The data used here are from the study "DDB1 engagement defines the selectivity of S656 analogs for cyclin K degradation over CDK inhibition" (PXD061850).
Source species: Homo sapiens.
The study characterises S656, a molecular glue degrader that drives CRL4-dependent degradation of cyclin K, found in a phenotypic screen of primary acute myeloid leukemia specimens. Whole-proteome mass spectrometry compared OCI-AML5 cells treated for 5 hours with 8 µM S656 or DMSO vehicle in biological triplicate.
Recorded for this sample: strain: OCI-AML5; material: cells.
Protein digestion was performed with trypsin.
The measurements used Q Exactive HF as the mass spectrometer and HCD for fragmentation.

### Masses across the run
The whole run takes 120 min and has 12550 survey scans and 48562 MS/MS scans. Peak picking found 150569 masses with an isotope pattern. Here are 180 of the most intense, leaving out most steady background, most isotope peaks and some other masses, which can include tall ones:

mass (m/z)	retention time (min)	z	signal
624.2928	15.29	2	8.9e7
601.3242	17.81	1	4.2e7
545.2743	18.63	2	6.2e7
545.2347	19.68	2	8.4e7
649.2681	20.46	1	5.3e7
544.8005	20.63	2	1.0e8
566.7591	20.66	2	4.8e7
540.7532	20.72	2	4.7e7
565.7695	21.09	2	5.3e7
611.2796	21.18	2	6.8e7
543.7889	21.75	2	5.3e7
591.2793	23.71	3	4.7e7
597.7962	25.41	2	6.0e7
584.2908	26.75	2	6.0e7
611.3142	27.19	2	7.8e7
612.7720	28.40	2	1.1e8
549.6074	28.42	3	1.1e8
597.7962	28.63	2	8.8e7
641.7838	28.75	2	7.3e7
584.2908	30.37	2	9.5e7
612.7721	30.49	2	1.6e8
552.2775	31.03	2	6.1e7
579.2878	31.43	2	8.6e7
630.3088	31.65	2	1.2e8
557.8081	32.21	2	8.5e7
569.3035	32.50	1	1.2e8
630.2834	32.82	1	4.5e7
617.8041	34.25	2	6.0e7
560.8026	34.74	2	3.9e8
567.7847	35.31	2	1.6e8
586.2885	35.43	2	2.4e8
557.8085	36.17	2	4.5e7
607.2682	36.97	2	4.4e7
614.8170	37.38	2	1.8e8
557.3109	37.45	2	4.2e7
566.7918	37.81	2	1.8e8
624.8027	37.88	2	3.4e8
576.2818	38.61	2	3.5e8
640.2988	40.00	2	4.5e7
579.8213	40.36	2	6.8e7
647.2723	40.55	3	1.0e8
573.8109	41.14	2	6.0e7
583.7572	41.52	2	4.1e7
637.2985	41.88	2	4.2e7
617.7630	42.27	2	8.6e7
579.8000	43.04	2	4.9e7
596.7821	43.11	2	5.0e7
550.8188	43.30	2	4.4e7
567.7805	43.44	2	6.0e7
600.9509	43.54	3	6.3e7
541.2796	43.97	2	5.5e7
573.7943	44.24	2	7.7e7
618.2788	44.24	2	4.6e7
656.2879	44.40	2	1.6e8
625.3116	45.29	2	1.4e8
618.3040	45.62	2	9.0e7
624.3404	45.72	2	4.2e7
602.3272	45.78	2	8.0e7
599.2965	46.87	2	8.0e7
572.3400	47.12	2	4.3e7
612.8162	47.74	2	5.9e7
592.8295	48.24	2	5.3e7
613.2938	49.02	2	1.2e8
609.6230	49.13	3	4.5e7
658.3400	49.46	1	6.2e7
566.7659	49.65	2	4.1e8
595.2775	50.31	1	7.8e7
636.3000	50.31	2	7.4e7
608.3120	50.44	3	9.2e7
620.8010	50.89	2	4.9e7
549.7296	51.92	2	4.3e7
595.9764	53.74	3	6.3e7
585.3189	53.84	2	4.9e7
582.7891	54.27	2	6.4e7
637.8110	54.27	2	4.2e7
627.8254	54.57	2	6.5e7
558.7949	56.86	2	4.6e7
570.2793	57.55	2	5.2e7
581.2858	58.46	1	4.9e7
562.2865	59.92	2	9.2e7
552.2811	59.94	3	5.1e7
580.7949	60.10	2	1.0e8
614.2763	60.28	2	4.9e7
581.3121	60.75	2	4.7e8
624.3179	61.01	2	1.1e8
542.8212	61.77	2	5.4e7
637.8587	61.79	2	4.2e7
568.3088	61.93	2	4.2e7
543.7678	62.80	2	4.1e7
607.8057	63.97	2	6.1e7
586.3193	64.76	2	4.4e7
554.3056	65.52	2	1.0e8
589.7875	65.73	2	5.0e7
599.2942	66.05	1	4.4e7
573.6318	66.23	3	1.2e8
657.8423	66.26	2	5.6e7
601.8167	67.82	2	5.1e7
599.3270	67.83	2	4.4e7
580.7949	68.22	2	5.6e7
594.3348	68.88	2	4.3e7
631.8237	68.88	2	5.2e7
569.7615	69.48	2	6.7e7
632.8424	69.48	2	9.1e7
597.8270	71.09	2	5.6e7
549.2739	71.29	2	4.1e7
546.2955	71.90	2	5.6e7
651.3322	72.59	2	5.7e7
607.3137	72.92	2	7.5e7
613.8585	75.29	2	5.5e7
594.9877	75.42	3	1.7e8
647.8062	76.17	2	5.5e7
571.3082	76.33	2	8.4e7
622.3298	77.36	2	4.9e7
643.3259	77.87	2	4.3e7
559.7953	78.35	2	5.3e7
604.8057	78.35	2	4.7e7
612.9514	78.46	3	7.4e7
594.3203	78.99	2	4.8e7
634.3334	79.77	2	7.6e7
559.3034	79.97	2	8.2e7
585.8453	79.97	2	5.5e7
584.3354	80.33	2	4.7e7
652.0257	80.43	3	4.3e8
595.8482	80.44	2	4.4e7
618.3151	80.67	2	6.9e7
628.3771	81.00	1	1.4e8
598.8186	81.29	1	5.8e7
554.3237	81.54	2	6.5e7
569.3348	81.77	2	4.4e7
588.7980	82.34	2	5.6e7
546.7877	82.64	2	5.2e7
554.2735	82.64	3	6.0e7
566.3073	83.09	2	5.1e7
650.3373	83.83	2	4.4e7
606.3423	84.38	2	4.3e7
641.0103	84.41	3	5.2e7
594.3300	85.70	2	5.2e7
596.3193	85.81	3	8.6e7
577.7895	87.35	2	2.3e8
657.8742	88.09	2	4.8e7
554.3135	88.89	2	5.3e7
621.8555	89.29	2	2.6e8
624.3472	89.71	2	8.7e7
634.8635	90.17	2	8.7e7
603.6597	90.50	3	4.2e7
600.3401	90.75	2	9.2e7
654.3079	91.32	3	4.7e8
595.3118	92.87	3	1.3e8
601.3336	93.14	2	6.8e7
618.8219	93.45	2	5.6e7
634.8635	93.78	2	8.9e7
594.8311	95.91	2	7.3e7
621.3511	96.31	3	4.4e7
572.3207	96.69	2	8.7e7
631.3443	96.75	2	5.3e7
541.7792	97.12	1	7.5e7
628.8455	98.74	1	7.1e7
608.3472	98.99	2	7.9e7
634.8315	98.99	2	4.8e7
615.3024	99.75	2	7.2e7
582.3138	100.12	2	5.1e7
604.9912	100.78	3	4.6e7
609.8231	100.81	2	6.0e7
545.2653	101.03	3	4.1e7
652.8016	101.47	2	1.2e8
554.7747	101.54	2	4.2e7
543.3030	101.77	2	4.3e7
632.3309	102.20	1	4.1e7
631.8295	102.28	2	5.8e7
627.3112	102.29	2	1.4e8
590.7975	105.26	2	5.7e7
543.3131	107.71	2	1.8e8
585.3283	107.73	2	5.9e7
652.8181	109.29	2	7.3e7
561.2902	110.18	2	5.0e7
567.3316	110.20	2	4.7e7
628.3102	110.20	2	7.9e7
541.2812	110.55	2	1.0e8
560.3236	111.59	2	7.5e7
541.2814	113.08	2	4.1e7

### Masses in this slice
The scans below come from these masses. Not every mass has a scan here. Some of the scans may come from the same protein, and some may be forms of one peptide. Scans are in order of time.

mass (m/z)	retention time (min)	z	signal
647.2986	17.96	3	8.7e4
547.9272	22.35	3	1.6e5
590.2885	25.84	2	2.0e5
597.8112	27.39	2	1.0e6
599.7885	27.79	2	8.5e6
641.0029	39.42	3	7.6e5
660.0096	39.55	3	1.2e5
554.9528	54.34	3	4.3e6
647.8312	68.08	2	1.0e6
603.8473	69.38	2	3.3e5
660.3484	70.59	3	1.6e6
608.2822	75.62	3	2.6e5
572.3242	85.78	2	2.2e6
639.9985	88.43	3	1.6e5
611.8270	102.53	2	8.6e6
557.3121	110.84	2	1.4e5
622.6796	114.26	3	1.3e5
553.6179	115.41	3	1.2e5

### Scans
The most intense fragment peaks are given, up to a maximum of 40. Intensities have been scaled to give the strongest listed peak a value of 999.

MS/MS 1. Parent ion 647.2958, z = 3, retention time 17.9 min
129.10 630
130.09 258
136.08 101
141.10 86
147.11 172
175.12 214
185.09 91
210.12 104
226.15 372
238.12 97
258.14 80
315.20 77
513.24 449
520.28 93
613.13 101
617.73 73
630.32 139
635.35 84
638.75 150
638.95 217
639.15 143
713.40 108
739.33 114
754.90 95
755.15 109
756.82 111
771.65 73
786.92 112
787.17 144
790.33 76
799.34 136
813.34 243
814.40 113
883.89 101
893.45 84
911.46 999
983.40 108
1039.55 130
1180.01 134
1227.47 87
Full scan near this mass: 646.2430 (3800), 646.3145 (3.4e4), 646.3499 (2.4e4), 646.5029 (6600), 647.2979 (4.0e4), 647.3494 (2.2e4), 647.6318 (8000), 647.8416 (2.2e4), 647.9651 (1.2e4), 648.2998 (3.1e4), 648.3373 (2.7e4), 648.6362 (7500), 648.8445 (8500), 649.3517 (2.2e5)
Identified fragments: 147.11 = y1 +K | 315.20 = y3 +PA | 713.40 = y6 +QRN | 513.24 = b4 | 739.33 = b6 +PE | 983.40 = b8 +ED | 1227.47 = b10 +ED | 813.34 = b13²⁺ +QRN | 129.10 = y1-H2O | 130.09 = y1-NH3
Rank 1: (+26.02)-SRENPEEDEDQRNPAK [35%]
Source protein: Sterol O-acyltransferase 1 (SOAT1, P35610), if the peptide is right

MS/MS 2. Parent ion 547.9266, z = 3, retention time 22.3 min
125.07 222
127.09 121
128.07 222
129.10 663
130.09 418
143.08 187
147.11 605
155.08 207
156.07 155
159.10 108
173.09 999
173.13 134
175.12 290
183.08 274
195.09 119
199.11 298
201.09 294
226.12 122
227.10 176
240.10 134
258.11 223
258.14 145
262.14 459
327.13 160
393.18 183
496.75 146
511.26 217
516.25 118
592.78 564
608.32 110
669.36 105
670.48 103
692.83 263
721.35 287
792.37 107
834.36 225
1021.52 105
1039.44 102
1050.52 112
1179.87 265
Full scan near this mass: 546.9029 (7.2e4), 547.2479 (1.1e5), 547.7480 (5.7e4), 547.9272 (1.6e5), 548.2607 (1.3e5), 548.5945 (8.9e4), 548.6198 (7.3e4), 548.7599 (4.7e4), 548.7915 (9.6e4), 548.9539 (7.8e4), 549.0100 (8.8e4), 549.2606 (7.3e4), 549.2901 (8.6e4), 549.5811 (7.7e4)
Identified fragments: 147.11 = y1 +K | 262.14 = y2 +D | 393.18 = y3 +M | 834.36 = y7 | 592.78 = y10²⁺ +GHR | 692.83 = y12²⁺ +SL | 721.35 = y13²⁺ +G | 201.09 = b2 +(+26.02)-SS | 258.11 = b3 +G | 496.75 = b10²⁺ | 129.10 = y1-H2O | 130.09 = y1-NH3 | 183.08 = b2-H2O | 240.10 = b3-H2O | 327.13 = b4-H2O | 173.09 = a2 | 195.09 = internal-GH | 258.14 = internal-GSL
Rank 1: (+26.02)-SSGSLGHRPSQEMDK [90%]
Source protein: Centrosomal protein of 170 kDa (CEP170, Q5SW79)

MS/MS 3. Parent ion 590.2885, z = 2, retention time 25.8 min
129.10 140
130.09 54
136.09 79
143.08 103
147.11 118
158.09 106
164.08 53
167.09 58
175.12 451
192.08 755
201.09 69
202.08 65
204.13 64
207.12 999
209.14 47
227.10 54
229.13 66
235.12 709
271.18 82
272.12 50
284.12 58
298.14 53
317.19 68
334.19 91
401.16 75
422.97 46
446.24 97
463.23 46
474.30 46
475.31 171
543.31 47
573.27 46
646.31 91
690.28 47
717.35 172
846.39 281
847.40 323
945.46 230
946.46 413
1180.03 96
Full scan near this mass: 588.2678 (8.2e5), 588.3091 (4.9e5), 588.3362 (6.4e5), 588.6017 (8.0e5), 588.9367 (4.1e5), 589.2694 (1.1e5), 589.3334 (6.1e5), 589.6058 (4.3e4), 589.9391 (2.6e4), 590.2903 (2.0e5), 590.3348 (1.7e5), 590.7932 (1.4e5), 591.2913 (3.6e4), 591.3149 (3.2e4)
Identified fragments: 175.12 = y1 +R | 317.19 = y3 +AA | 446.24 = y4 +E | 646.31 = y6 +AE | 717.35 = y7 +A | 846.39 = y8 +E | 945.46 = y9 +V | 235.12 = b2 +(+26.02)-AH | 334.19 = b3 +V | 463.23 = b4 +E | 158.09 = y1-NH3 | 229.13 = y2-NH3 | 207.12 = a2 | 143.08 = internal-AA | 201.09 = internal-EA | 272.12 = internal-EAA | 401.16 = internal-EAAE
Rank 1: (+26.02)-AHVEAAEEAAR [85%]
Source protein: E3 ubiquitin-protein ligase TRIM56 (TRIM56, Q9BRZ2)

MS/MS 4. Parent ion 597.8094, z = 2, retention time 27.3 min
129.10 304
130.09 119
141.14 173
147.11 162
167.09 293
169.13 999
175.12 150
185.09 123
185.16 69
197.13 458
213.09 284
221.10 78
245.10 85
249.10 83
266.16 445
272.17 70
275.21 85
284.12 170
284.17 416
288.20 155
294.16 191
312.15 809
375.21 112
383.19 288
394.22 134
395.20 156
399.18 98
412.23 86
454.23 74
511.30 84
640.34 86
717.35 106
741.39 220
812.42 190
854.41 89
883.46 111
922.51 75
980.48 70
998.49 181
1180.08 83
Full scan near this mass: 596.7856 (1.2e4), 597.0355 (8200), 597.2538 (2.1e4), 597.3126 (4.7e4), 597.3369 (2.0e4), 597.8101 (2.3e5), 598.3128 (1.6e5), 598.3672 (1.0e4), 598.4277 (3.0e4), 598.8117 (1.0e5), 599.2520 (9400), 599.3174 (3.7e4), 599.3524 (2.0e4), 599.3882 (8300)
Identified fragments: 147.11 = y1 +K | 284.17 = y2 +H | 412.23 = y3 +Q | 511.30 = y4 +V | 640.34 = y5 +E | 741.39 = y6 +T | 812.42 = y7 +A | 883.46 = y8 +A | 998.49 = y9 +D | 197.13 = b2 +(+26.02)-VA | 312.15 = b3 +D | 383.19 = b4 +A | 454.23 = b5 +A | 129.10 = y1-H2O | 130.09 = y1-NH3 | 266.16 = y2-H2O | 394.22 = y3-H2O | 395.20 = y3-NH3 | 980.48 = y9-H2O | 169.13 = a2
Rank 1: (+26.02)-VADAATEVQHK [90%]
Source protein: Centrosomal protein of 170 kDa (CEP170, Q5SW79)

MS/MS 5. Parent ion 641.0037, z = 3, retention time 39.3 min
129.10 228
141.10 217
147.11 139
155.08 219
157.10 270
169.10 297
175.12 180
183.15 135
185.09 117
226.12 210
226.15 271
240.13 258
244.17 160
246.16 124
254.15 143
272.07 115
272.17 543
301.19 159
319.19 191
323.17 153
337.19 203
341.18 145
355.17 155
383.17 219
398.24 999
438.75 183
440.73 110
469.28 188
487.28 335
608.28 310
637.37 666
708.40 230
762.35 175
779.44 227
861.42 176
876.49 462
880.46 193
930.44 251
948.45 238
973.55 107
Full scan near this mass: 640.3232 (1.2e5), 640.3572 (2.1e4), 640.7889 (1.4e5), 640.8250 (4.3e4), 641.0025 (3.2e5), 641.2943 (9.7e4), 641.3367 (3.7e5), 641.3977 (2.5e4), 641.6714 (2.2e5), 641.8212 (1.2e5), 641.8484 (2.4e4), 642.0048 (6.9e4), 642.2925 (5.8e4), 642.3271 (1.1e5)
Identified fragments: 147.11 = y1 +K | 244.17 = y2 +P | 301.19 = y3 +G | 398.24 = y4 +P | 469.28 = y5 +A | 637.37 = y7 +PA | 319.19 = y7²⁺ | 708.40 = y8 +A | 779.44 = y9 +A | 876.49 = y10 +P | 438.75 = y10²⁺ | 973.55 = y11 +P | 487.28 = y11²⁺ | 383.17 = b4 | 608.28 = b6 +PQ | 762.35 = b8 +PG | 861.42 = b9 +V | 948.45 = b10 +S | 129.10 = y1-H2O | 226.15 = y2-H2O | 880.46 = y19-NH3²⁺ | 930.44 = b10-H2O | 355.17 = a4 | 141.10 = internal-PA-CO | 155.08 = internal-PG | 157.10 = internal-GV | 169.10 = internal-PA | 185.09 = internal-SP | 226.12 = internal-PQ | 240.13 = internal-PAA | 254.15 = internal-PGV | 323.17 = internal-PQP | 337.19 = internal-PPAA | 341.18 = internal-PGVS
Rank 1: GSTHPQPGVSPPAAPAAPGPK [99%]
Source protein: Glutaminase kidney isoform, mitochondrial (GLS, O94925)

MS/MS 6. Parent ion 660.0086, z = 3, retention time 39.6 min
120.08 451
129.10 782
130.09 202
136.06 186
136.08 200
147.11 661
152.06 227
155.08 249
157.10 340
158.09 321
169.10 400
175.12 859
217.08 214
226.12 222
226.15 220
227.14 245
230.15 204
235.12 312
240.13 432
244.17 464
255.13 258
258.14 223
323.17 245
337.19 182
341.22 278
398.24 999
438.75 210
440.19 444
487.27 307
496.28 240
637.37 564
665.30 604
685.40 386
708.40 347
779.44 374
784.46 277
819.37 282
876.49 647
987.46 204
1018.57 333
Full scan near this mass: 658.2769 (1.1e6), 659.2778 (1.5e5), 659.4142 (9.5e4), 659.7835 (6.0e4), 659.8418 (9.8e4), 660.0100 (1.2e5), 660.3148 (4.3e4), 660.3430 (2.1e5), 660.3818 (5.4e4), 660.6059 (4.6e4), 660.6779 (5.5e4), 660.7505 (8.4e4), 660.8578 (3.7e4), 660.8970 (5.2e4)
Compared with scan 5, this peptide measures about 57.01 Da heavier. Recurring here: that scan's y2, y4, y7, y8, y9, y10, y10²⁺ and y11²⁺. Shifted by that mass: that scan's b4 to 440.19, b6 to 665.30, b8 to 819.37.
Identified fragments: 147.11 = y1 +K | 244.17 = y2 +P | 398.24 = y4 +PG | 637.37 = y7 +PAA | 708.40 = y8 +A | 779.44 = y9 +A | 876.49 = y10 +P | 438.75 = y10²⁺ | 487.27 = y11²⁺ +P | 440.19 = b4 | 665.30 = b6 +PQ | 819.37 = b8 +PG | 129.10 = y1-H2O | 130.09 = y1-NH3 | 226.15 = y2-H2O | 227.14 = y2-NH3 | 987.46 = b10-H2O | 155.08 = internal-PG | 157.10 = internal-GV | 169.10 = internal-PA | 226.12 = internal-PQ | 235.12 = internal-HP | 240.13 = internal-PAA | 323.17 = internal-PQP | 337.19 = internal-PPAA
Rank 1: (+57.02)-GSTHPQPGVSPPAAPAAPGPK [70%]
Source protein: Glutaminase kidney isoform, mitochondrial (GLS, O94925), if the peptide is right

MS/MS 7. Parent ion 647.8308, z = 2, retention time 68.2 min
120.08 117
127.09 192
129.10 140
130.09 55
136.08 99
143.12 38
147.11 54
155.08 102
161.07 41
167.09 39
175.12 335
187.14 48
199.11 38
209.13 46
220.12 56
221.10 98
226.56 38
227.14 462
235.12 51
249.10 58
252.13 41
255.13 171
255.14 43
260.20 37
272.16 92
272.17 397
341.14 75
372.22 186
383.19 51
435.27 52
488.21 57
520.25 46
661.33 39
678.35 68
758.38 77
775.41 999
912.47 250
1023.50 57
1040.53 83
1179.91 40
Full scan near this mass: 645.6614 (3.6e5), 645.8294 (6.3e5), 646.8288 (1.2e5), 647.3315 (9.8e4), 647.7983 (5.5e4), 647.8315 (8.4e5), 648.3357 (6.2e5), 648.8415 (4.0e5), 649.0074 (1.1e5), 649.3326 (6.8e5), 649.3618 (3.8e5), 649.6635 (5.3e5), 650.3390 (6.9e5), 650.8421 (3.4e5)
Identified fragments: 175.12 = y1 +R | 435.27 = y3 +FI | 678.35 = y5 +NE | 775.41 = y6 +P | 912.47 = y7 +H | 1040.53 = y8 +Q | 255.13 = b2 +(+26.02)-DL | 383.19 = b3 +Q | 520.25 = b4 +H | 661.33 = y5-NH3 | 758.38 = y6-NH3 | 1023.50 = y8-NH3 | 227.14 = a2 | 235.12 = internal-HP | 341.14 = internal-PNE | 488.21 = internal-PNEF | 120.08 = F immonium
Rank 1: (+26.02)-DLQHPNEFIR [85%]
Source protein: Coatomer subunit beta (COPB1, P53618)

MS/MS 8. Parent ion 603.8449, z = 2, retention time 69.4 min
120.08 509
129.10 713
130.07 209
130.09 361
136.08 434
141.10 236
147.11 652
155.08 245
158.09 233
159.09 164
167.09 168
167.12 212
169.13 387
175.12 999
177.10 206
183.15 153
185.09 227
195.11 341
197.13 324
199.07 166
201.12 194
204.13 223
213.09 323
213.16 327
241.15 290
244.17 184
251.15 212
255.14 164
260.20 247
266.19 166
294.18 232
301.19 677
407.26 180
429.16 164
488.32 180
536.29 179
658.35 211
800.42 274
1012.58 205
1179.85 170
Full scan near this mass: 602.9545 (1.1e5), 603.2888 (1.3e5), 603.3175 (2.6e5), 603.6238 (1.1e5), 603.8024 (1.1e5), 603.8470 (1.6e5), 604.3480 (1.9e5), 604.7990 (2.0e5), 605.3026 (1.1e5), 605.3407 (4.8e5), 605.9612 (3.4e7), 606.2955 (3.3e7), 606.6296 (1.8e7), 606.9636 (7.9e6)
Identified fragments: 147.11 = y1 +K | 204.13 = y2 +G | 301.19 = y3 +P | 241.15 = b2 +(+26.02)-TL | 129.10 = y1-H2O | 130.09 = y1-NH3 | 213.16 = a2
Rank 1: (+26.02)-TLLHLGSSAPGK [35%]
Source protein: Centrosomal protein of 170 kDa (CEP170, Q5SW79), if the peptide is right

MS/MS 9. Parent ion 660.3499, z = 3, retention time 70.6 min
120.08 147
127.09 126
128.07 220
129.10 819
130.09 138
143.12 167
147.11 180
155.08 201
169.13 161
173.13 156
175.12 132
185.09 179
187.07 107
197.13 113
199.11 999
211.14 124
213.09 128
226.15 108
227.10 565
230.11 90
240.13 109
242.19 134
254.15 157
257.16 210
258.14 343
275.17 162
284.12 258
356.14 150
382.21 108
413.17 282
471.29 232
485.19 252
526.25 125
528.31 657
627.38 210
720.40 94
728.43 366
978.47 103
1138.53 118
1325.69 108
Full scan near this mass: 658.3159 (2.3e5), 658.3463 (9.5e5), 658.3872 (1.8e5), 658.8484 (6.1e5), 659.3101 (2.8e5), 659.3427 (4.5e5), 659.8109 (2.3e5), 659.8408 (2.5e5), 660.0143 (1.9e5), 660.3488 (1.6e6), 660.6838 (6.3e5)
Identified fragments: 147.11 = y1 +K | 275.17 = y2 +Q | 471.29 = y4 +PV | 528.31 = y5 +G | 627.38 = y6 +V | 728.43 = y7 +T | 1325.69 = y12 | 227.10 = b2 +(+26.02)-EA | 284.12 = b3 +G | 413.17 = b4 +E | 526.25 = b5 +L | 1138.53 = b10 | 129.10 = y1-H2O | 130.09 = y1-NH3 | 257.16 = y2-H2O | 258.14 = y2-NH3 | 128.07 = a1 | 199.11 = a2 | 127.09 = internal-GP-CO | 155.08 = internal-GP | 169.13 = internal-PV-CO | 187.07 = internal-GE | 197.13 = internal-PV | 226.15 = internal-KP | 242.19 = internal-LK | 254.15 = internal-VGP | 356.14 = internal-PEE | 382.21 = internal-GPVQ | 485.19 = internal-PEEE
Rank 1: (+26.02)-EAGELKPEEEITVGPVQK [90%]
Source protein: Coatomer subunit beta (COPB1, P53618)

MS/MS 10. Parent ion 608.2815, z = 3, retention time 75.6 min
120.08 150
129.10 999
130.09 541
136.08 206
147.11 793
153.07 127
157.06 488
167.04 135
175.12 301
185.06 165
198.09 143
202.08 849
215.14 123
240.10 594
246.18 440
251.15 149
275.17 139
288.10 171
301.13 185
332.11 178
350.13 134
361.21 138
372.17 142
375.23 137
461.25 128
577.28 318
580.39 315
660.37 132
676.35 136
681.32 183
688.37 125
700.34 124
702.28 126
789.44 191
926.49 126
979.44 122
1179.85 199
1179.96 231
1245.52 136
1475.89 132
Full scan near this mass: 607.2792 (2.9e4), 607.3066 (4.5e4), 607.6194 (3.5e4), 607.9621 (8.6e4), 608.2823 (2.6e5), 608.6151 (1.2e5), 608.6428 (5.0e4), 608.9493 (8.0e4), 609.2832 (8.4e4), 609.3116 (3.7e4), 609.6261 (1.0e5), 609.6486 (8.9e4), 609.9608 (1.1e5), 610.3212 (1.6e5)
Identified fragments: 147.11 = y1 +K | 246.18 = y2 +V | 361.21 = y3 +D | 577.28 = y5 +SE | 676.35 = y6 +V | 789.44 = y7 +L | 926.49 = y8 +H | 202.08 = b2 +SN | 129.10 = y1-H2O | 130.09 = y1-NH3 | 185.06 = b2-NH3 | 332.11 = internal-SED | 372.17 = internal-AYH | 136.08 = Y immonium
Rank 1: SNMDGSAAYHLVSEDVK [99%]
Source protein: Sortilin-related receptor (SORL1, Q92673)

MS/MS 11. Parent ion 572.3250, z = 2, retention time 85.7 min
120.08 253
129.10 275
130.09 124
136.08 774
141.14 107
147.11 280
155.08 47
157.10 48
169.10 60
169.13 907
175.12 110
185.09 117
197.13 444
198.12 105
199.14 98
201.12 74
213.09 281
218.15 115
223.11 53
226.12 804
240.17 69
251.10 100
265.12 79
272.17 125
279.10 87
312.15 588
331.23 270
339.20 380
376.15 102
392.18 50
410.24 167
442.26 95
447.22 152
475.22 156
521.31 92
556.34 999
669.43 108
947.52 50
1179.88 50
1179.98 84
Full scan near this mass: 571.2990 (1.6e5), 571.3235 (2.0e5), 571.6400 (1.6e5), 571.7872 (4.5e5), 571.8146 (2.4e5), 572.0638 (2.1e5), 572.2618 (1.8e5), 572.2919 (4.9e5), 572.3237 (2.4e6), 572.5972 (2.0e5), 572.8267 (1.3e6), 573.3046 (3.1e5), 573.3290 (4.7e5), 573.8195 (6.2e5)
Identified fragments: 147.11 = y1 +K | 218.15 = y2 +A | 331.23 = y3 +L | 556.34 = y5 +PQ | 669.43 = y6 +I | 947.52 = y8 +DY | 197.13 = b2 +(+26.02)-VA | 312.15 = b3 +D | 475.22 = b4 +Y | 129.10 = y1-H2O | 130.09 = y1-NH3 | 201.12 = y2-NH3 | 442.26 = y4-NH3 | 169.13 = a2 | 447.22 = a4 | 198.12 = internal-PQ-CO | 226.12 = internal-PQ | 251.10 = internal-DY-CO | 279.10 = internal-DY | 339.20 = internal-IPQ | 392.18 = internal-DYI | 410.24 = internal-PQLA | 136.08 = Y immonium
Rank 1: (+26.02)-VADYIPQLAK [90%]
Source protein: Glutaminase kidney isoform, mitochondrial (GLS, O94925)

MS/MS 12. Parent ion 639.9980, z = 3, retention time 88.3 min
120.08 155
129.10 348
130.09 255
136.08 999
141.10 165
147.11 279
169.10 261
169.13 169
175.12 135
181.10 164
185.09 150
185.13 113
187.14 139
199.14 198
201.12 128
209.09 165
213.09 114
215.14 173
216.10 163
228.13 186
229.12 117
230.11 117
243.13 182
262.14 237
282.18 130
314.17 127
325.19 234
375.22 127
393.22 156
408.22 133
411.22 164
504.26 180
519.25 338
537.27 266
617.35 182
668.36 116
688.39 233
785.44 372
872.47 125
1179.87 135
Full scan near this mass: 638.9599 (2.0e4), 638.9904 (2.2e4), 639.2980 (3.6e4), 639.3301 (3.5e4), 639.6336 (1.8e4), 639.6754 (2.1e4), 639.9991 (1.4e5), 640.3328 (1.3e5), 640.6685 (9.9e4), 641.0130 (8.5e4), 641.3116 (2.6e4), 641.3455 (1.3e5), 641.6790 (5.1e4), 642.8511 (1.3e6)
Identified fragments: 147.11 = y1 +K | 262.14 = y2 +D | 375.22 = y3 +L | 504.26 = y4 +E | 617.35 = y5 +L | 688.39 = y6 +A | 785.44 = y7 +P | 393.22 = y7²⁺ | 872.47 = y8 +S | 668.36 = b6 | 129.10 = y1-H2O | 130.09 = y1-NH3 | 209.09 = b2-H2O | 537.27 = b5-H2O | 141.10 = internal-PA-CO | 169.10 = internal-PA | 185.09 = internal-SP | 185.13 = internal-AL | 187.14 = internal-TL-CO | 201.12 = internal-LD-CO | 215.14 = internal-TL | 216.10 = internal-SQ | 228.13 = internal-VQ | 229.12 = internal-LD | 230.11 = internal-QT | 243.13 = internal-LE | 282.18 = internal-PAL | 314.17 = internal-ALE | 325.19 = internal-PVQ | 411.22 = internal-PALE | 136.08 = Y immonium
Rank 1: EPVQTLYSQSPALELDK [99%]
Source protein: Nuclear receptor-binding protein (NRBP1, Q9UHY1)

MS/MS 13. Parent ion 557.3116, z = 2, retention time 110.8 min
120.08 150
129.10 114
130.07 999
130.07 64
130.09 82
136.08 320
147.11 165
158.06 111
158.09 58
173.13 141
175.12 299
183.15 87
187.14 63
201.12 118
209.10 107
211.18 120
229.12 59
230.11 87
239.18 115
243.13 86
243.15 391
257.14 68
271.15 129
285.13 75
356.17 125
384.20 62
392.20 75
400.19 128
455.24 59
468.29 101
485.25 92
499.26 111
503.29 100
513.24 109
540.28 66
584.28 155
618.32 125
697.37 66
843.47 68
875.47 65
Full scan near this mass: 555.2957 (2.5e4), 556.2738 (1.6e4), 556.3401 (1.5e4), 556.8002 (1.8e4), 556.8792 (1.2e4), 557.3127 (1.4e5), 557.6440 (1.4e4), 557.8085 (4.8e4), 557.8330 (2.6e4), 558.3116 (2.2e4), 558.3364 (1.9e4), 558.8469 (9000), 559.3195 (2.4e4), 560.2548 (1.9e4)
Identified fragments: 147.11 = y1 +K | 468.29 = y4 +HAI | 843.47 = y7 +EVF | 158.06 = b1 +(+26.02)-M | 271.15 = b2 +L | 400.19 = b3 +E | 499.26 = b4 +V | 392.20 = b6²⁺ +FH | 129.10 = y1-H2O | 130.09 = y1-NH3 | 130.07 = a1 | 243.15 = a2 | 201.12 = internal-EV-CO | 209.10 = internal-HA | 229.12 = internal-EV | 243.13 = internal-LE | 257.14 = internal-FH-CO | 285.13 = internal-FH | 356.17 = internal-FHA | 384.20 = internal-VFH | 455.24 = internal-VFHA | 513.24 = internal-EVFH | 120.08 = F immonium
Rank 1: (+26.02)-MLEVFHAIK [85%]
Source protein: Coatomer subunit beta (COPB1, P53618)

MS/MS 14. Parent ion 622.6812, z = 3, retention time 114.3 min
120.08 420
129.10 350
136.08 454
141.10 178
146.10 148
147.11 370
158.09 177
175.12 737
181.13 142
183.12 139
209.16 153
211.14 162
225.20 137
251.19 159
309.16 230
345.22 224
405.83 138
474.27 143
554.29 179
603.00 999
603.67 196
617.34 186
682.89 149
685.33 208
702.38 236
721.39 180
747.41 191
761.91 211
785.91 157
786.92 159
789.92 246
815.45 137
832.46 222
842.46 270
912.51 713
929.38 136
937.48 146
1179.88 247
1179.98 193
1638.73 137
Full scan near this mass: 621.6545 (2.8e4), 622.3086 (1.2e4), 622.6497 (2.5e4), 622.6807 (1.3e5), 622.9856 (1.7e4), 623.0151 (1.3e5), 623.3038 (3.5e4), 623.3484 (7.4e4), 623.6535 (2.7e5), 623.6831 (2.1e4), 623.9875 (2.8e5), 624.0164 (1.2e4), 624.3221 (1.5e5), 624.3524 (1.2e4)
Identified fragments: 175.12 = y1 +R | 345.22 = y3 +GL | 474.27 = y4 +E | 702.38 = y6 +VE | 815.45 = y7 +L | 912.51 = y8 +P | 721.39 = y12²⁺ | 785.91 = y13²⁺ +E | 842.46 = y14²⁺ +L | 183.12 = b1 +(+26.02)-R | 554.29 = b4 +LEE | 685.33 = b5 +M | 789.92 = b13²⁺ | 158.09 = y1-NH3 | 937.48 = b7-NH3
Rank 1: (+26.02)-RLEEMLRPLVEEGLR [90%]
Source protein: Delta-aminolevulinic acid dehydratase (ALAD, P13716)

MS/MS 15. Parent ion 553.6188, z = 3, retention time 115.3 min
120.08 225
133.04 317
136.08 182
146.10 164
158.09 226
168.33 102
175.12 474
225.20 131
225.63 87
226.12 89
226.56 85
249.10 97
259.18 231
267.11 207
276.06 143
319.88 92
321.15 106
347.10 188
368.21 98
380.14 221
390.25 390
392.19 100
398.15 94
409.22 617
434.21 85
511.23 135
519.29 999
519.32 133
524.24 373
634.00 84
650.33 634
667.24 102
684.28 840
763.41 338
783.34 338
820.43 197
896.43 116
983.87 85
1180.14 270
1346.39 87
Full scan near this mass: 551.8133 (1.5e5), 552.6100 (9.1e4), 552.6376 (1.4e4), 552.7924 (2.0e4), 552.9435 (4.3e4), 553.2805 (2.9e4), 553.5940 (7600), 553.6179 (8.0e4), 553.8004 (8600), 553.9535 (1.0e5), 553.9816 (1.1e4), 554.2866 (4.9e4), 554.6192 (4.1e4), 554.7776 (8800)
Identified fragments: 175.12 = y1 +R | 409.22 = y3 +AY | 524.24 = y4 +D | 684.28 = y5 +C(+57.02) | 783.34 = y6 +V | 896.43 = y7 +L | 390.25 = b3 +(+26.02)-LLH | 519.29 = b4 +E | 650.33 = b5 +M | 763.41 = b6 +I | 158.09 = y1-NH3 | 321.15 = y2-NH3 | 392.19 = y3-NH3 | 667.24 = y5-NH3 | 225.20 = a2 | 249.10 = internal-HE-H2O | 267.11 = internal-HE | 276.06 = internal-C(+57.02)D | 347.10 = internal-C(+57.02)DA | 380.14 = internal-HEM-H2O | 398.15 = internal-HEM | 511.23 = internal-LHEM | 133.04 = C(cam) immonium | 136.08 = Y immonium
Rank 1: (+26.02)-LLHEMILVC(+57.02)DAYR [90%]
Source protein: Coatomer subunit beta (COPB1, P53618)

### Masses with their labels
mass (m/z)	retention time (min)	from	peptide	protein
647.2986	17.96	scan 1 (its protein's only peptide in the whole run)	(+26.02)-SRENPEEDEDQRNPAK (only a guess)	SOAT1, if the peptide is right (rests on one peptide)
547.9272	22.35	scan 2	(+26.02)-SSGSLGHRPSQEMDK	CEP170
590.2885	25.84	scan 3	(+26.02)-AHVEAAEEAAR	TRIM56
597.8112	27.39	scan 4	(+26.02)-VADAATEVQHK	CEP170
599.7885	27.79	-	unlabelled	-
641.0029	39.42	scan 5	GSTHPQPGVSPPAAPAAPGPK	GLS
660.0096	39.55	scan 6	(+57.02)-GSTHPQPGVSPPAAPAAPGPK (uncertain)	GLS, if the peptide is right
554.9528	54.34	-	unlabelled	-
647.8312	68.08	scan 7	(+26.02)-DLQHPNEFIR	COPB1
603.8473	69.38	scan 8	(+26.02)-TLLHLGSSAPGK (only a guess)	CEP170, if the peptide is right
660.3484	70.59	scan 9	(+26.02)-EAGELKPEEEITVGPVQK	COPB1
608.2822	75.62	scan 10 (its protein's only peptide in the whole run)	SNMDGSAAYHLVSEDVK	SORL1 (rests on one peptide)
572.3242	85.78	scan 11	(+26.02)-VADYIPQLAK	GLS
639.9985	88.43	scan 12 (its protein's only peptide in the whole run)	EPVQTLYSQSPALELDK	NRBP1 (rests on one peptide)
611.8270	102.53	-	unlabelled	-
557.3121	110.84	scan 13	(+26.02)-MLEVFHAIK	COPB1
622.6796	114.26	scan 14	(+26.02)-RLEEMLRPLVEEGLR	ALAD
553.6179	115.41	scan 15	(+26.02)-LLHEMILVC(+57.02)DAYR	COPB1

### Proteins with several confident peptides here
- Scans 2 and 4: 2 peptides of Centrosomal protein of 170 kDa (CEP170, Q5SW79). These scans cover residues 143-153 and 463-477 of its 1584 residues. Scan 8 may belong here too.
- Scans 5 and 11: 2 peptides of Glutaminase kidney isoform, mitochondrial (GLS, O94925). These scans cover residues 86-106 and 246-255 of its 669 residues. Scan 6 may belong here too.
- Scans 7, 9, 13 and 15: 4 peptides of Coatomer subunit beta (COPB1, P53618). These scans cover residues 94-106, 108-117, 442-450 and 496-513 of its 953 residues.